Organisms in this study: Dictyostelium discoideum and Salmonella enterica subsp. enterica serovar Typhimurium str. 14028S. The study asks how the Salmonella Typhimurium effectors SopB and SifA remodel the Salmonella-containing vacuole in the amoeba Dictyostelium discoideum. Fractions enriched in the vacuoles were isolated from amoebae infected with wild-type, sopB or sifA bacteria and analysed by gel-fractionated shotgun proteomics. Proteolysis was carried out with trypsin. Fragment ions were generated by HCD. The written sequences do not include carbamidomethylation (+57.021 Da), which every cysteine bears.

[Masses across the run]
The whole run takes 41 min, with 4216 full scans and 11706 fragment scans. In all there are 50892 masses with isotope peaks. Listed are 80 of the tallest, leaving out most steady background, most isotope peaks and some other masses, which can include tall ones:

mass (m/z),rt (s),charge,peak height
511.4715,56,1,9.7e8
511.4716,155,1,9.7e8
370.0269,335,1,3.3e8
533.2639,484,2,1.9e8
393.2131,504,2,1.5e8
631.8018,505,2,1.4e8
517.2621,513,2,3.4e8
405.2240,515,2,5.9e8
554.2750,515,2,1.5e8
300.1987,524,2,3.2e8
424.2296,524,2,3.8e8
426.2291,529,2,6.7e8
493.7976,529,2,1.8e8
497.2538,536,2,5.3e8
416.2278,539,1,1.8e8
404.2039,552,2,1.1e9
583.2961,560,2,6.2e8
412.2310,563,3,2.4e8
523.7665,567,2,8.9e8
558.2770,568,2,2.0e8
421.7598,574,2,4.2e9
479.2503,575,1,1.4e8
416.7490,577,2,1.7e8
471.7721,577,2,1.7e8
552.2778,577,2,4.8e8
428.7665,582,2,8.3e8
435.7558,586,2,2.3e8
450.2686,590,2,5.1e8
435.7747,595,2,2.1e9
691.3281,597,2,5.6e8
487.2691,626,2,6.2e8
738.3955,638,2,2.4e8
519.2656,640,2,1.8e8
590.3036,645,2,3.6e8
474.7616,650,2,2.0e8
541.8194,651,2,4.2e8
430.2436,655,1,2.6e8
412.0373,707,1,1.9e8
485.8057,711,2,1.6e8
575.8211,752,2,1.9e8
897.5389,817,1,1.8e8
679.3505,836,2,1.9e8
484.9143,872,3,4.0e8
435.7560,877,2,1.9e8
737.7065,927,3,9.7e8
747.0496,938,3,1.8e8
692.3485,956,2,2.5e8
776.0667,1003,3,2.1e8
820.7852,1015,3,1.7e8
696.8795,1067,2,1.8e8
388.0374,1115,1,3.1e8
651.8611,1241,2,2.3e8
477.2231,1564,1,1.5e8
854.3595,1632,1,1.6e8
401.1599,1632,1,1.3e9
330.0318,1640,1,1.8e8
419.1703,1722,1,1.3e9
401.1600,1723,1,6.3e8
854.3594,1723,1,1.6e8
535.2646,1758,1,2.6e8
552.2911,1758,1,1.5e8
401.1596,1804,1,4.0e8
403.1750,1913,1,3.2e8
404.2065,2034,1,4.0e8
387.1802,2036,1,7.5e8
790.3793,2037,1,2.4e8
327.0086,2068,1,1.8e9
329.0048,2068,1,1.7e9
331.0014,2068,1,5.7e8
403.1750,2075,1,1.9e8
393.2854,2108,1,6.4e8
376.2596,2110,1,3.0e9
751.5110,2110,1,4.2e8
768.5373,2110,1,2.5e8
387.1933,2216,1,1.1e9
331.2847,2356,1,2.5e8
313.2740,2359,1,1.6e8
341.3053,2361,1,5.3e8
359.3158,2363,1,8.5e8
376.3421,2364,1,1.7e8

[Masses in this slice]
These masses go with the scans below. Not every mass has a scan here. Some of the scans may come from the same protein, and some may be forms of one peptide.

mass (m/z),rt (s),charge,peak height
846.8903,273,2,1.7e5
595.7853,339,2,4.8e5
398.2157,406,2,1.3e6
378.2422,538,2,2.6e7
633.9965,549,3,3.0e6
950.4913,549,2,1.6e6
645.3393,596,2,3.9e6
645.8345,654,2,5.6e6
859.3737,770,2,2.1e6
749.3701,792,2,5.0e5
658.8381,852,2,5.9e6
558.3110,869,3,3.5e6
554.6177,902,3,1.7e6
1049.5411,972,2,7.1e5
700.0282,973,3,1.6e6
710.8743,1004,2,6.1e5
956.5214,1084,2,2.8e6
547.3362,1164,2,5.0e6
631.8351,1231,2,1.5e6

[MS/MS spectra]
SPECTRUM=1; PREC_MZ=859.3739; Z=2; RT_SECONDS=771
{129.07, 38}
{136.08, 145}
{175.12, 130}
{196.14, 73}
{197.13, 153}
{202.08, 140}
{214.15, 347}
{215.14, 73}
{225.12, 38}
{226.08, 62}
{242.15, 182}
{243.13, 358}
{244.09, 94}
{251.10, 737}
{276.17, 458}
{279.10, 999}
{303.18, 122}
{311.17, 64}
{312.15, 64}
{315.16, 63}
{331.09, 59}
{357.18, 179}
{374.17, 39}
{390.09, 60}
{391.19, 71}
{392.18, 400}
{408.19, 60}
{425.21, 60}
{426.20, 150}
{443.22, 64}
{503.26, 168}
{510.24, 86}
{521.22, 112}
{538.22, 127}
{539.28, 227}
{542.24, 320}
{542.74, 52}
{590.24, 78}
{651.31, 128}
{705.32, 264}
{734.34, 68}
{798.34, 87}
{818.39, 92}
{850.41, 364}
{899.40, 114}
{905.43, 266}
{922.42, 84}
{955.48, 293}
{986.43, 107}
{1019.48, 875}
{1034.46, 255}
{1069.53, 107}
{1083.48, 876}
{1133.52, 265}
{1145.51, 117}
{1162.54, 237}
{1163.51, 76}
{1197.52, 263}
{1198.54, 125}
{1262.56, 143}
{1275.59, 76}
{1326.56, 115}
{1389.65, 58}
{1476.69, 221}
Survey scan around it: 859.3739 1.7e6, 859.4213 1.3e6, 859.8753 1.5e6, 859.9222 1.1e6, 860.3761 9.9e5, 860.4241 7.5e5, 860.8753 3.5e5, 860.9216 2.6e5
Marked peaks: y1 (175.12), y2 (276.17), y3 (391.19), y4 (538.22), y5 (651.31), y6 (798.34), y8 (986.43), y9 (1083.48), y9++ (542.24), y10 (1197.52), y11 (1326.56), b2 (279.10), b3 (392.18), b4 (521.22), y6-CH4SO (734.34), y8-CH4SO (922.42), y9-CH4SO (1019.48), y9-CH4SO++ (510.24), y10-CH4SO (1133.52), y11-CH4SO (1262.56), b3-H2O (374.17), a2 (251.10), int(LE-CO) (215.14), int(LE-H2O) (225.12), int(EN-H2O) (226.08), int(LE) (243.13), int(EN) (244.09), int(LEN) (357.18), imm Y (136.08)
Peptide call: DYLENPSTM(+15.99)IM(+15.99)DTR [very strong]
From: Dihydrolipoamide acetyltransferase component of pyruvate dehydrogenase complex (bkdC, Q54TR7)
Probably co-isolated: QISNLQQSISDAEQR [z=2] - b2 (242.15), y2 (303.18), b4 (443.22), y4 (503.26), y6 (705.32), y7 (818.39), y8 (905.43)

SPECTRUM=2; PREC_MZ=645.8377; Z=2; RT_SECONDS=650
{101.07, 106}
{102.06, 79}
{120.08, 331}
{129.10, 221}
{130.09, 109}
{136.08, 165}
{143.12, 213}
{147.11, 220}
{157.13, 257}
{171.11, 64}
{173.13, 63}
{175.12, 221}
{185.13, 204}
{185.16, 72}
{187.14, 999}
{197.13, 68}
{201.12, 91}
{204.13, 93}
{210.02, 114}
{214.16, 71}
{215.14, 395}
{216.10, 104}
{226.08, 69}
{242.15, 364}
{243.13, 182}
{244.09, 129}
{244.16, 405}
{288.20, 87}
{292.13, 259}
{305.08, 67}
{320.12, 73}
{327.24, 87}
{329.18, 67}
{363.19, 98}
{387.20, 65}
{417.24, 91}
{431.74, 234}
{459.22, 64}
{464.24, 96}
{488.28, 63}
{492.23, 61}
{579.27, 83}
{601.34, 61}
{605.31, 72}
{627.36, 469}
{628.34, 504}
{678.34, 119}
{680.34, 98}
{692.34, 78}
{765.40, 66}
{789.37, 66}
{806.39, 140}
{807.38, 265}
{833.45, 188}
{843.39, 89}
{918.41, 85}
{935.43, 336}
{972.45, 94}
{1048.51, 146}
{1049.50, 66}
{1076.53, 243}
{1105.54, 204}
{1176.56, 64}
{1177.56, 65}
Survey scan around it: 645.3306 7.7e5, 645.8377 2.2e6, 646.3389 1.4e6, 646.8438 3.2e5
Marked peaks: y1 (147.11), y2 (244.16), y8 (833.45), y10 (1076.53), b2 (215.14), b3 (329.18), y1-H2O (129.10), y1-NH3 (130.09), b2-H2O (197.13), a2 (187.14), int(EGG-H2O) (226.08), int(EGG) (244.09), imm Q (101.07), imm E (102.06), imm F (120.08)
Peptide call: TINEGGFQSIPK [strong]
From: Electron transfer flavoprotein-ubiquinone oxidoreductase, mitochondrial (etfdh, Q54XM6)
Probably co-isolated: LAGLENSLESEK [z=2] - b2 (185.13), b3 (242.15), y3 (363.19), y4 (492.23), y5 (605.31), y6 (692.34), y7 (806.39), y8 (935.43), y9 (1048.51), y10 (1105.54)

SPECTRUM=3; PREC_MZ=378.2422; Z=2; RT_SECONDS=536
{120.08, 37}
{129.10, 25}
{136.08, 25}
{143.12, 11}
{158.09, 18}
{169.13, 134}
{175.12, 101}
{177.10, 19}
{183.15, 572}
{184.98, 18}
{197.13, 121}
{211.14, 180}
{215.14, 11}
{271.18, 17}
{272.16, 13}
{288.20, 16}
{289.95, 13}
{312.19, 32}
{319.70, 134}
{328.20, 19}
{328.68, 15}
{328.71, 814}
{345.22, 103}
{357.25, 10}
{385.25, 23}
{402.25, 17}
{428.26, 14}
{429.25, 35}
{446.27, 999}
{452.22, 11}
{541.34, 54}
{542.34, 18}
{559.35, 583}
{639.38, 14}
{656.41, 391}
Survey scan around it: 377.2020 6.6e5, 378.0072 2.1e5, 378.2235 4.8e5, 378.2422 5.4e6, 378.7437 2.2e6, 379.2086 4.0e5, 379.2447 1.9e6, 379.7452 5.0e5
Marked peaks: y1 (175.12), y2 (288.20), y3 (345.22), y4 (446.27), y5 (559.35), y6 (656.41), y6++ (328.71), b2 (197.13), y1-NH3 (158.09), y2-NH3 (271.18), y3-NH3 (328.20), y4-H2O (428.26), y4-NH3 (429.25), y5-H2O (541.34), y6-NH3 (639.38), y6-H2O++ (319.70), a2 (169.13), int(PI-CO) (183.15), int(PI) (211.14), int(IT) (215.14), int(ITG) (272.16), int(PIT) (312.19)
Peptide call: VPITGIR [very strong]
From: Dihydrolipoamide acetyltransferase component of pyruvate dehydrogenase complex (bkdC, Q54TR7)

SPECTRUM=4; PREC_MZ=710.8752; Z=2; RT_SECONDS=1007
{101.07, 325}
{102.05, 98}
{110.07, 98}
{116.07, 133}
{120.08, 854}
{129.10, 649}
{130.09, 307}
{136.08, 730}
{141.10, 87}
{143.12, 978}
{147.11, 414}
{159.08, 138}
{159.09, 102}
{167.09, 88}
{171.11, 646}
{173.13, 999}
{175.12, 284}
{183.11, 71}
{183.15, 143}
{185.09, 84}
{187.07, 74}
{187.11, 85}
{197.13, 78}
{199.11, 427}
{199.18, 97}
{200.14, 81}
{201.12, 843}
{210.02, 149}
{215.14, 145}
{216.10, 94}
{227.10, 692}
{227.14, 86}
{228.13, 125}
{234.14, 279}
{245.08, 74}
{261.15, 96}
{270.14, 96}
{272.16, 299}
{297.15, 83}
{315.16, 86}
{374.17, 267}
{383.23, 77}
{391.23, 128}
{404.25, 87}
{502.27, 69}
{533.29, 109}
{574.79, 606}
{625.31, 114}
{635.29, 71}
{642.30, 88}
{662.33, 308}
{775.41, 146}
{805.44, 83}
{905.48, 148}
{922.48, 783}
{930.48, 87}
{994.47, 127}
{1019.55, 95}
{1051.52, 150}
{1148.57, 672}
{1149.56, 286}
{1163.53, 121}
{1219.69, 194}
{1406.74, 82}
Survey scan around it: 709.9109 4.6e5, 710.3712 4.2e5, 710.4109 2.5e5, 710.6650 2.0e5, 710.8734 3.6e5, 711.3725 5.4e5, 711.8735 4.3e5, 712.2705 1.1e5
Marked peaks: y1 (147.11), y2 (234.14), y4 (404.25), y5 (533.29), y6 (662.33), y7 (775.41), y8 (922.48), y9 (1051.52), y10 (1148.57), y10++ (574.79), y11++ (625.31), b2 (171.11), b3 (272.16), y1-H2O (129.10), y1-NH3 (130.09), a2 (143.12), int(EG-CO) (159.08), int(LS-CO) (173.13), int(LS-H2O) (183.11), int(EG) (187.07), int(IT-H2O) (197.13), int(TP) (199.11), int(LS) (201.12), int(IT) (215.14), int(PE) (227.10), int(PEF) (374.17), imm E (102.05), imm F (120.08)
Peptide call: GITPEFIEEGLSK via the M+1 peak [very strong]
From: Endonuclease V (DDB_G0275469, Q75K22)

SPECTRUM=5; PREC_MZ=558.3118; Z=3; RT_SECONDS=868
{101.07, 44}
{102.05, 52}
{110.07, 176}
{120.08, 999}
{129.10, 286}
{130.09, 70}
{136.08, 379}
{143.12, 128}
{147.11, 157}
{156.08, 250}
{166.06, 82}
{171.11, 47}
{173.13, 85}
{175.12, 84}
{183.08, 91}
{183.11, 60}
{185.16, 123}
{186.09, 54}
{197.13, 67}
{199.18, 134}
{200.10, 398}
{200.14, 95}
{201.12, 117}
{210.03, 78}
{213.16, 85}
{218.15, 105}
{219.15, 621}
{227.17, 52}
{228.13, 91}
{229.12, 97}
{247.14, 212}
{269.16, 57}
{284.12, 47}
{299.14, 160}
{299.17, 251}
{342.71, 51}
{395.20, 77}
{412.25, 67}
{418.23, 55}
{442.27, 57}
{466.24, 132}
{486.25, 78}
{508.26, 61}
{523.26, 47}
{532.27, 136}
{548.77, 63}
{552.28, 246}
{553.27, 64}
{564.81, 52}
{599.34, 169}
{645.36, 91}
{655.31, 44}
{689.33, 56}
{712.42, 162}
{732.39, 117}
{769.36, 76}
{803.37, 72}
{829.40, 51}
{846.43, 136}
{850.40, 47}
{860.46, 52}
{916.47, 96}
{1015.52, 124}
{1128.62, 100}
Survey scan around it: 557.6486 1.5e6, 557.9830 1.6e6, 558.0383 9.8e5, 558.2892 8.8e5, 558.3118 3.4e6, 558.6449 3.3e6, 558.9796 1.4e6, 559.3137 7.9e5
Marked peaks: y1 (147.11), y2 (218.15), y4 (418.23), y5 (532.27), y6 (645.36), y7 (732.39), b2 (227.17), b5 (599.34), b6 (712.42), y1-H2O (129.10), y1-NH3 (130.09), y2-H2O (200.14), y2-NH3 (201.12), y8-H2O (829.40), a2 (199.18), imm E (102.05)
Peptide call: ILKEDILN(+0.98)SLNAEAK via the M+1 peak [weak] / ILKEDILNSLNAEAK via the M+2 peak [very weak]
From: Dihydrolipoamide acetyltransferase component of pyruvate dehydrogenase complex (bkdC, Q54TR7)

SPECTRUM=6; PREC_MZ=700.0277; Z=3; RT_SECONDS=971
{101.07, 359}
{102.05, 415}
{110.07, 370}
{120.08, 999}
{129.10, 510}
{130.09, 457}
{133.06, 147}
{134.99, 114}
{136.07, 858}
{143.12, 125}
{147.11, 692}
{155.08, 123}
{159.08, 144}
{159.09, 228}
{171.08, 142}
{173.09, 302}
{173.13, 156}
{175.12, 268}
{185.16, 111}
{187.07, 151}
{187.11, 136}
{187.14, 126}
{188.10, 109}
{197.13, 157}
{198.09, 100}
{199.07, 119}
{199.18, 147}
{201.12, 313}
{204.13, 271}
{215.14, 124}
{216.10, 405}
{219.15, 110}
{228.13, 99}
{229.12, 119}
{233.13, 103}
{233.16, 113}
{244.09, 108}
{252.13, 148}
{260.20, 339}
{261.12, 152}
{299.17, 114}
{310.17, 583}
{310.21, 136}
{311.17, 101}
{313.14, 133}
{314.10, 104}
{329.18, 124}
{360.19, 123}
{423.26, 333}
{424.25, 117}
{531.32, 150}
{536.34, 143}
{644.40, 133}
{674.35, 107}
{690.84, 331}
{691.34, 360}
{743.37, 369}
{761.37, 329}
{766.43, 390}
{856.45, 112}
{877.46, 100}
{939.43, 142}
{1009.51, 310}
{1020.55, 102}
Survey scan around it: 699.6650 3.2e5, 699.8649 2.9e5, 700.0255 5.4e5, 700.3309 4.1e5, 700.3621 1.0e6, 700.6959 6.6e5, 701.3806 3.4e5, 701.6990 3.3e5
Marked peaks: y1 (147.11), y2 (310.17), y3 (423.26), y4 (536.34), y6 (766.43), y8 (1009.51), b2 (261.12), b3 (360.19), b6 (674.35), b7 (761.37), y1-H2O (129.10), y1-NH3 (130.09), y7-NH3 (877.46), b7-H2O (743.37), b8-H2O (856.45), a2 (233.13), int(PVL) (310.21), int(ISQ) (329.18), int(PVLN) (424.25), imm Q (101.07), imm E (102.05), imm Y (136.07)
Peptide call: YPVLNSSISQDQTEIIYK [very strong]
From: Dihydrolipoamide acetyltransferase component of pyruvate dehydrogenase complex (bkdC, Q54TR7)

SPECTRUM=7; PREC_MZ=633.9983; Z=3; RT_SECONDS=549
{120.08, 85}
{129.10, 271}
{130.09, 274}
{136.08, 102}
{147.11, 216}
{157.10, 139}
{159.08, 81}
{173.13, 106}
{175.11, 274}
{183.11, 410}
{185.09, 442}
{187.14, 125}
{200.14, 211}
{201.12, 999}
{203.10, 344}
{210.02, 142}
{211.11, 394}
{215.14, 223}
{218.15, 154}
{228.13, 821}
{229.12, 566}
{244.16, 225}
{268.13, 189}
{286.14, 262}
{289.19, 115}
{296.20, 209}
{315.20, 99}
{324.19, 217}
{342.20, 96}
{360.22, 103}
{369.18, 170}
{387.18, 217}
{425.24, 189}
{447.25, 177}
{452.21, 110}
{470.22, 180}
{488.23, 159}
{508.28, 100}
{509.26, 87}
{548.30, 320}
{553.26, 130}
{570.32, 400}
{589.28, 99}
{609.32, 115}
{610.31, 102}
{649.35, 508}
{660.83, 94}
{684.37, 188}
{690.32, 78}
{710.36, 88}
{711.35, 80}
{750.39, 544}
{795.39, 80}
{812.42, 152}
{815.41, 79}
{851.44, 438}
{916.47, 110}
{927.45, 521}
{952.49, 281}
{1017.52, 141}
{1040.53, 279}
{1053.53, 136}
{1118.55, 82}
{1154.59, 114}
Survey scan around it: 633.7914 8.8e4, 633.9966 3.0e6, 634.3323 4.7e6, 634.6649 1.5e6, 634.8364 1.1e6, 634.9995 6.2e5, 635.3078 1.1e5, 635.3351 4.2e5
Marked peaks: y1 (147.11), y2 (218.15), y3 (289.19), y4 (360.22), y5 (447.25), y6 (548.30), y7 (649.35), y8 (750.39), y9 (851.44), y10 (952.49), y11 (1053.53), y12 (1154.59), b2 (229.12), b3 (342.20), y1-H2O (129.10), y1-NH3 (130.09), y2-H2O (200.14), b2-H2O (211.11), b3-H2O (324.19), b4-H2O (425.24), a2 (201.12), int(SA) (159.08), int(TT-CO) (175.11), int(TT-H2O) (185.09), int(IT-CO) (187.14), int(TT) (203.10), int(IT) (215.14)
Peptide call: EVITTTTTTTTTTTSAAAK [very strong]
From: Dihydrolipoamide acetyltransferase component of pyruvate dehydrogenase complex (bkdC, Q54TR7)

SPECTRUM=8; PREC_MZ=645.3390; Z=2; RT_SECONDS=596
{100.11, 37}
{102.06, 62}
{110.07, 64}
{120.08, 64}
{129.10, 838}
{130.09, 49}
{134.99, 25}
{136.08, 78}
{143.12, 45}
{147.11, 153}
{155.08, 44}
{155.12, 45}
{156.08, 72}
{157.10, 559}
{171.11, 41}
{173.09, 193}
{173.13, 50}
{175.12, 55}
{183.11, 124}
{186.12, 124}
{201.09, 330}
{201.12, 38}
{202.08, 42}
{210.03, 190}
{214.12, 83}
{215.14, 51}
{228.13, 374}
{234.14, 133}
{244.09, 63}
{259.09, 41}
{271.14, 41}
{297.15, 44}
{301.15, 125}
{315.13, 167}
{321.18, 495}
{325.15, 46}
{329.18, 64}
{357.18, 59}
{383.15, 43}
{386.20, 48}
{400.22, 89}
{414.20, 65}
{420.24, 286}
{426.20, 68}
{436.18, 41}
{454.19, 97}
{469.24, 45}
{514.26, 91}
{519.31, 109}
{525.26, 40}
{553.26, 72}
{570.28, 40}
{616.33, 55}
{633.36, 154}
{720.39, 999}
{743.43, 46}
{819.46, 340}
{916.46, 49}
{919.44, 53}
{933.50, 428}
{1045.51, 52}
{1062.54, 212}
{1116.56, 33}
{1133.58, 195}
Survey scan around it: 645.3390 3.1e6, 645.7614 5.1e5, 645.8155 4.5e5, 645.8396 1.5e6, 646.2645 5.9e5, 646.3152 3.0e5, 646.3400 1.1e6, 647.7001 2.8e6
Marked peaks: y1 (147.11), y2 (234.14), y3 (321.18), y4 (420.24), y5 (519.31), y6 (633.36), y7 (720.39), y8 (819.46), y9 (933.50), y10 (1062.54), y11 (1133.58), b2 (157.10), b3 (228.13), b4 (357.18), b6 (570.28), y1-NH3 (130.09), y6-NH3 (616.33), y9-NH3 (916.46), y10-NH3 (1045.51), y11-NH3 (1116.56), b5-NH3 (454.19), b6-NH3 (553.26), a2 (129.10), a4 (329.18), int(VA-CO) (143.12), int(VA) (171.11), int(AE-CO) (173.09), int(NV-CO) (186.12), int(AE) (201.09), int(SN) (202.08), int(NV) (214.12), int(EN) (244.09), int(NVS) (301.15), int(AEN) (315.13), int(VSNV) (400.22), int(VAEN) (414.20), imm E (102.06)
Peptide call: GVAENVSNVVSSK [very strong]
From: Reticulon-like protein (rtnlc, Q54CA6)

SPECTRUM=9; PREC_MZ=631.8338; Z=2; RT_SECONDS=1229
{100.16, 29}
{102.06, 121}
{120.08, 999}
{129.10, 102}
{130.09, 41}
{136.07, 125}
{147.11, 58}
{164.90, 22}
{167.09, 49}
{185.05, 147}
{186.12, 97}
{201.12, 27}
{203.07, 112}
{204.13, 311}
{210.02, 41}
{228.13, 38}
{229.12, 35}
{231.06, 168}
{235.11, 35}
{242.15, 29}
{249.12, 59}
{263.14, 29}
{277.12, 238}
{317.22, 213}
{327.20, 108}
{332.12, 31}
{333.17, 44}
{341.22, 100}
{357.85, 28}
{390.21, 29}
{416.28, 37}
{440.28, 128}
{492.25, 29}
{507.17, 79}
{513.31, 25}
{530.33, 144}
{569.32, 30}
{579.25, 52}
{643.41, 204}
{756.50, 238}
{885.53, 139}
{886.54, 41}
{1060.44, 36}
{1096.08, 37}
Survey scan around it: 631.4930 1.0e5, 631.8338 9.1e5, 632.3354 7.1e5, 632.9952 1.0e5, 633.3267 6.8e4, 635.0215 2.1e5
Marked peaks: y1 (147.11), y2 (204.13), y3 (317.22), y4 (416.28), y5 (530.33), y6 (643.41), y7 (756.50), y8 (885.53), b2 (231.06), b4 (507.17), y1-H2O (129.10), y1-NH3 (130.09), y2-H2O (186.12), a2 (203.07), int(LN) (228.13), int(FE-CO) (249.12), int(FE) (277.12), int(LNV) (327.20), int(LLN) (341.22), int(LLNV) (440.28), imm E (102.06), imm F (120.08)
Peptide call: DDFELLNVIGK [very strong]
From: Protein kinase 2 (pkgB, P28178)

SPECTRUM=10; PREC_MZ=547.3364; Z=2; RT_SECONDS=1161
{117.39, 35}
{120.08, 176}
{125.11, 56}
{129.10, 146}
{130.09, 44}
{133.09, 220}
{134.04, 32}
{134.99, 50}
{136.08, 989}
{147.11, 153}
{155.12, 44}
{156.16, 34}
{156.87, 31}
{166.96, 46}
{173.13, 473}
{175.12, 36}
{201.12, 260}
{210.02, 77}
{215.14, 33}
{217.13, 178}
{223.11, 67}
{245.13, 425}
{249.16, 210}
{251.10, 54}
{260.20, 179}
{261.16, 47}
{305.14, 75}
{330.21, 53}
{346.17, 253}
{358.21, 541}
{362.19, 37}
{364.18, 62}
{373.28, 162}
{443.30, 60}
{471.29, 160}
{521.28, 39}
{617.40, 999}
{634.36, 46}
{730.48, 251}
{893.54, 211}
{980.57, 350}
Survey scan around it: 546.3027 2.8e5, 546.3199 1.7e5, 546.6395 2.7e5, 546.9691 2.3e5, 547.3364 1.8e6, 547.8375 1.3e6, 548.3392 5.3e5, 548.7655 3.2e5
Marked peaks: y1 (147.11), y2 (260.20), y3 (373.28), y5 (617.40), y6 (730.48), y7 (893.54), y8 (980.57), b2 (201.12), b3 (364.18), y1-H2O (129.10), y1-NH3 (130.09), b3-H2O (346.17), a2 (173.13), int(PF-CO) (217.13), int(SY-CO) (223.11), int(PF) (245.13), int(SY) (251.10), int(FI) (261.16), int(LPF) (358.21), int(LPFI) (471.29), int(YLPF) (521.28), imm F (120.08), imm Y (136.08)
Peptide call: LSYLPFIIK [very strong]
From: Dihydrolipoamide acetyltransferase component of pyruvate dehydrogenase complex (bkdC, Q54TR7)

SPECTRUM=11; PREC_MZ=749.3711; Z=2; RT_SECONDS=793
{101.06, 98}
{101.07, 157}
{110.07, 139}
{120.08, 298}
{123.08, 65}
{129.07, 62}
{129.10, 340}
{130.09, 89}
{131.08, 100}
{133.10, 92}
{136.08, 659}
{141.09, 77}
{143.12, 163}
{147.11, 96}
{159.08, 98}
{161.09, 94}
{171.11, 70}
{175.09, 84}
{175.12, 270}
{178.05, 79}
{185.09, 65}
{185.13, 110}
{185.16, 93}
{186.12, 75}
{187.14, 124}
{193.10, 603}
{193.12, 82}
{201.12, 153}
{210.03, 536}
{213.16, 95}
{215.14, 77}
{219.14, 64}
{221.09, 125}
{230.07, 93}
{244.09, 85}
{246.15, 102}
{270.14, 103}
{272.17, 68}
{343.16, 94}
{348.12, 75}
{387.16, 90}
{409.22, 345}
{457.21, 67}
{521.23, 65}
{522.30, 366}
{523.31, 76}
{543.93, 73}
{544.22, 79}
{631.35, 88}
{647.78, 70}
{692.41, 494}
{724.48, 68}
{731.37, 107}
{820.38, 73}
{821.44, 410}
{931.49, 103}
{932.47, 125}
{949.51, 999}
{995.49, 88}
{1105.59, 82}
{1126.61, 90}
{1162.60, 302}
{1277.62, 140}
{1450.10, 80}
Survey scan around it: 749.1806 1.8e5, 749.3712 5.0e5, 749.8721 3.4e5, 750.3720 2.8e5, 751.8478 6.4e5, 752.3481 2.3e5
Marked peaks: y1 (175.12), y2 (246.15), y3 (409.22), y4 (522.30), y6 (692.41), y7 (821.44), y8 (949.51), y10 (1105.59), y11 (1162.60), y12 (1277.62), b2 (221.09), y8-H2O (931.49), y8-NH3 (932.47), a2 (193.10), int(GI-CO) (143.12), int(GI) (171.11), int(DGG) (230.07), imm Q (101.07), imm Y (136.08)
Peptide call: GYDGGVQEGIIYAR [very strong]
From: Uncharacterized protein (DDB_G0292568, Q54D27)

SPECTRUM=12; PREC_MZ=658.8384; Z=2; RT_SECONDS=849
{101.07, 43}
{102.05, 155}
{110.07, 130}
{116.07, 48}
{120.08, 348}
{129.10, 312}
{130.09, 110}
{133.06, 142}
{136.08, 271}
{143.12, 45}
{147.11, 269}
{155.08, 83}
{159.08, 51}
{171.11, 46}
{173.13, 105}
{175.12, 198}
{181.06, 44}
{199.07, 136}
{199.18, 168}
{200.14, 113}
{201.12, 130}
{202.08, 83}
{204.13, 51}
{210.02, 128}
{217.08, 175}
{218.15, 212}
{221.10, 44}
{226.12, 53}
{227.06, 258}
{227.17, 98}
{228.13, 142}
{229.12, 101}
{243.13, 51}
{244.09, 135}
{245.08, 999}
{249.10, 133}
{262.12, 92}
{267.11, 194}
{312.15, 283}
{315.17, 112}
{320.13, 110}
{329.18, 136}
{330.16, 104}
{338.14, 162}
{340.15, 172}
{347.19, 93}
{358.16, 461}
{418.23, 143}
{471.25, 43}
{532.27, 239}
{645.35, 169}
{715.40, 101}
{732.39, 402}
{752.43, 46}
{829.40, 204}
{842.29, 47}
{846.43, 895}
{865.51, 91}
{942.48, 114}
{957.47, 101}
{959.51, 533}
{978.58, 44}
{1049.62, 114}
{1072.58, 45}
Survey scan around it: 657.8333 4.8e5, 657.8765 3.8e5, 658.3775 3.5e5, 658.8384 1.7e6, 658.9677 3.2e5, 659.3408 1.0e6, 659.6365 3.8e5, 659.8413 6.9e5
Marked peaks: y1 (147.11), y2 (218.15), y3 (347.19), y4 (418.23), y5 (532.27), y6 (645.35), y7 (732.39), y8 (846.43), y9 (959.51), b2 (245.08), b3 (358.16), b4 (471.25), y1-H2O (129.10), y1-NH3 (130.09), y2-H2O (200.14), y2-NH3 (201.12), y3-H2O (329.18), y8-NH3 (829.40), y9-NH3 (942.48), b2-H2O (227.06), b3-H2O (340.15), a1 (102.05), a2 (217.08), a3 (330.16), int(IL-CO) (199.18), int(NS) (202.08), int(IL) (227.17), int(LN) (228.13), int(DI) (229.12), int(LNS) (315.17)
Peptide call: EDILNSLNAEAK [very strong]
From: Dihydrolipoamide acetyltransferase component of pyruvate dehydrogenase complex (bkdC, Q54TR7)

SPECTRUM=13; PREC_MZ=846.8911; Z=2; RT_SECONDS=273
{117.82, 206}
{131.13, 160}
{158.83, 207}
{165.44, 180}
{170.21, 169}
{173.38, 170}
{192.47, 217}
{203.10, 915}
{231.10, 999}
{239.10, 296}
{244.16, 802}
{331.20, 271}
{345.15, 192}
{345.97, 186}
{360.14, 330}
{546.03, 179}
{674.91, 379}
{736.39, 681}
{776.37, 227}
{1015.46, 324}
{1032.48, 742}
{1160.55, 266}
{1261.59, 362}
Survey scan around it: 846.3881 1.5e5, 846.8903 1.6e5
Marked peaks: y2 (244.16), y3 (331.20), y7 (776.37), y9 (1032.48), y10 (1160.55), y11 (1261.59), b2 (231.10), b3 (360.14), y9-NH3 (1015.46), a2 (203.10)
Peptide call: TEEATQQQTSQESPK via the M+1 peak [very strong]
From: Uncharacterized protein (DDB_G0292568, Q54D27)

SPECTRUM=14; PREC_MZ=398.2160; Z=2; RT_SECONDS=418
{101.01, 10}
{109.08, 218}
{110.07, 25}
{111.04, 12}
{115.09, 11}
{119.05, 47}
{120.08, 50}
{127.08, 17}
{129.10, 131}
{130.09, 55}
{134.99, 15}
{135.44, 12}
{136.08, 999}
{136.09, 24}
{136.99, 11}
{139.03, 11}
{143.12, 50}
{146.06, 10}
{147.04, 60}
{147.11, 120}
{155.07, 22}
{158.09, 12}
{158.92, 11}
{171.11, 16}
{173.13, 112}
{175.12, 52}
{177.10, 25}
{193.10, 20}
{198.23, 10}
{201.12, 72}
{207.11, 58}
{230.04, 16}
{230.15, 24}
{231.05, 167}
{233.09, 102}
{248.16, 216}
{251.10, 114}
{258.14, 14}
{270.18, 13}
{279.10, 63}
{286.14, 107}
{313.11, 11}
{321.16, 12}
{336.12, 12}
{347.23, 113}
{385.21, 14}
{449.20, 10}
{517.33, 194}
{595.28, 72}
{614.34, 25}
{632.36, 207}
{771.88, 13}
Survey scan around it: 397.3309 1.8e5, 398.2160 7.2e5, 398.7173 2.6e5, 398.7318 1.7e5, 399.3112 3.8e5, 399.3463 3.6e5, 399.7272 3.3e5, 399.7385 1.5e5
Marked peaks: y1 (147.11), y2 (248.16), y3 (347.23), y5 (517.33), y6 (632.36), b2 (279.10), b3 (336.12), b4 (449.20), y1-H2O (129.10), y1-NH3 (130.09), y2-H2O (230.15), y6-H2O (614.34), a2 (251.10), int(GI-CO) (143.12), int(GI) (171.11), int(VT-CO) (173.13), int(VT) (201.12), int(GIV) (270.18), int(DGI) (286.14), int(DGIV) (385.21), imm Y (136.08)
Peptide call: YDGIVTK [very strong]
From: Dihydrolipoamide acetyltransferase component of pyruvate dehydrogenase complex (bkdC, Q54TR7)

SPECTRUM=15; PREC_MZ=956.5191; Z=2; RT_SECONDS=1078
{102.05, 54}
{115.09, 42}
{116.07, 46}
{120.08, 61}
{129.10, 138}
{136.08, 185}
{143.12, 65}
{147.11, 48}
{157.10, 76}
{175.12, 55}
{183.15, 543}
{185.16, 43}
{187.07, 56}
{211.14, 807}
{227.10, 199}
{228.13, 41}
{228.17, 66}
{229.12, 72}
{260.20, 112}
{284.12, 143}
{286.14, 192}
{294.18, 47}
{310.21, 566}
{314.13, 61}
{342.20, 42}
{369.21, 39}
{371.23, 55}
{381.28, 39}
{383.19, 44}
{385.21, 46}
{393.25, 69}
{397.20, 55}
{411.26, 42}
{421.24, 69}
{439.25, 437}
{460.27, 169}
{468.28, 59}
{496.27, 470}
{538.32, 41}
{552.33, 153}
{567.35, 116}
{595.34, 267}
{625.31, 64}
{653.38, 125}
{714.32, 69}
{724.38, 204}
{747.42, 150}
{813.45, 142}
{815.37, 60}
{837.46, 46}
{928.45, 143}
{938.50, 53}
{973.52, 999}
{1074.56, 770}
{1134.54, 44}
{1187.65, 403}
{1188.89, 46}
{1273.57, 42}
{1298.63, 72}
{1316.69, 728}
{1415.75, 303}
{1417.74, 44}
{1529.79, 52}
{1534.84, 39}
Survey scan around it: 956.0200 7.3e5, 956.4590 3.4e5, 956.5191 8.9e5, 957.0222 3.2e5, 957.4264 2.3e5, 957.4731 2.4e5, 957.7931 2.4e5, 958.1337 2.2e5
Marked peaks: y1 (147.11), y2 (260.20), y4 (460.27), y7 (747.42), y9 (973.52), y10 (1074.56), y11 (1187.65), y12 (1316.69), y13 (1415.75), y15++ (813.45), b2 (157.10), b3 (286.14), b4 (383.19), b5 (496.27), b6 (595.34), b7 (724.38), b8 (837.46), b9 (938.50), y3-H2O (371.23), a2 (129.10), a5 (468.28), a6 (567.35), int(PL-CO) (183.15), int(GE) (187.07), int(PL) (211.14), int(EP) (227.10), int(VE) (229.12), int(GEP) (284.12), int(PLV) (310.21), int(PES) (314.13), int(LVE) (342.20), int(GEPL) (397.20), int(EPLV) (439.25), int(PLVEI) (552.33), int(PLVEIT) (653.38), imm E (102.05)
Peptide call: VGEPLVEITPESSIAEIK via the M+1 peak [very strong]
From: Dihydrolipoamide acetyltransferase component of pyruvate dehydrogenase complex (bkdC, Q54TR7)

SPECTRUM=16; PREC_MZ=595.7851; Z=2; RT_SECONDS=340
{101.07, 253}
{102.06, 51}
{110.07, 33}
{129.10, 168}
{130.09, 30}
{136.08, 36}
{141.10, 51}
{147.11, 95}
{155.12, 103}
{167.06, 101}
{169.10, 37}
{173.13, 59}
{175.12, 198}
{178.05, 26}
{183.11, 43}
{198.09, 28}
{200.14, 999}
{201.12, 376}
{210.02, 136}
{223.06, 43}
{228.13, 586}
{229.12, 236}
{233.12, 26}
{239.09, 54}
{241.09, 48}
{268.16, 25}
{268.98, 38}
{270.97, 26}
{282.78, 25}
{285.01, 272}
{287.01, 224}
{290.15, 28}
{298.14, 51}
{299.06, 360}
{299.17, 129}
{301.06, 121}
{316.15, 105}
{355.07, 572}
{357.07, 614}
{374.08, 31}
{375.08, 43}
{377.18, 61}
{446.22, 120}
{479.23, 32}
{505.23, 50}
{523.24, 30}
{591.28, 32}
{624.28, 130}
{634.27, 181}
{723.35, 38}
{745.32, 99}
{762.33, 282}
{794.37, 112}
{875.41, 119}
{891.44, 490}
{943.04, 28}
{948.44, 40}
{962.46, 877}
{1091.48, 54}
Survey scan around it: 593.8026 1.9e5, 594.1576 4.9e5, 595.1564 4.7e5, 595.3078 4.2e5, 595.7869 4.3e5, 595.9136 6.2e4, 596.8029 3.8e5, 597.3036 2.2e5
Marked peaks: y1 (175.12), y2 (290.15), y3 (377.18), y4 (505.23), y5 (634.27), y6 (762.33), y7 (875.41), y8 (962.46), y9 (1091.48), b2 (229.12), b3 (316.15), y6-NH3 (745.32), b3-H2O (298.14), a2 (201.12), imm Q (101.07), imm E (102.06)
Peptide call: VESLQEQSDR [very strong]
From: NADP-dependent malic enzyme (malA, Q6TU48)

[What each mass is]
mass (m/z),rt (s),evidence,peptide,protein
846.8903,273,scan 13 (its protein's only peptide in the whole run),TEEATQQQTSQESPK via the M+1 peak,Uncharacterized protein (Q54D27) (rests on one peptide)
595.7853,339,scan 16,VESLQEQSDR,malA
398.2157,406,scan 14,YDGIVTK,bkdC
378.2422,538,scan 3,VPITGIR,bkdC
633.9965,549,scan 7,EVITTTTTTTTTTTSAAAK,bkdC
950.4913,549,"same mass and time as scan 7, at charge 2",EVITTTTTTTTTTTSAAAK,bkdC
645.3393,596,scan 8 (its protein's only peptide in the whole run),GVAENVSNVVSSK,rtnlc (rests on one peptide)
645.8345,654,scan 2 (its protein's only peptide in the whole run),TINEGGFQSIPK,etfdh (rests on one peptide)
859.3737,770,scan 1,DYLENPSTM(+15.99)IM(+15.99)DTR,bkdC
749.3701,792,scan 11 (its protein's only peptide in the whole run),GYDGGVQEGIIYAR,Uncharacterized protein (Q54D27) (rests on one peptide)
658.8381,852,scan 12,EDILNSLNAEAK,bkdC
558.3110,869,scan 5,ILKEDILN(+0.98)SLNAEAK via the M+1 peak (uncertain),bkdC
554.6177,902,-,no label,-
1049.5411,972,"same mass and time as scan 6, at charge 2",YPVLNSSISQDQTEIIYK,bkdC
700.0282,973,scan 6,YPVLNSSISQDQTEIIYK,bkdC
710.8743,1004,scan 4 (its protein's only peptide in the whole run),GITPEFIEEGLSK via the M+1 peak,Endonuclease V (Q75K22) (rests on one peptide)
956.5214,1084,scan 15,VGEPLVEITPESSIAEIK via the M+1 peak,bkdC
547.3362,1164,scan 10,LSYLPFIIK,bkdC
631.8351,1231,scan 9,DDFELLNVIGK,pkgB

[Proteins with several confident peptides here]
- Scans 1, 3, 5, 6, 7, 10, 12, 14 and 15: 9 peptides of Dihydrolipoamide acetyltransferase component of pyruvate dehydrogenase complex (bkdC, Q54TR7). These scans cover residues 127-133, 144-161, 242-256, 267-285, 289-295, 340-348, 357-374 and 504-517 of its 517 residues.
- Scans 11 and 13: 2 peptides of Uncharacterized protein (DDB_G0292568, Q54D27). These scans cover residues 109-123 and 296-309 of its 347 residues.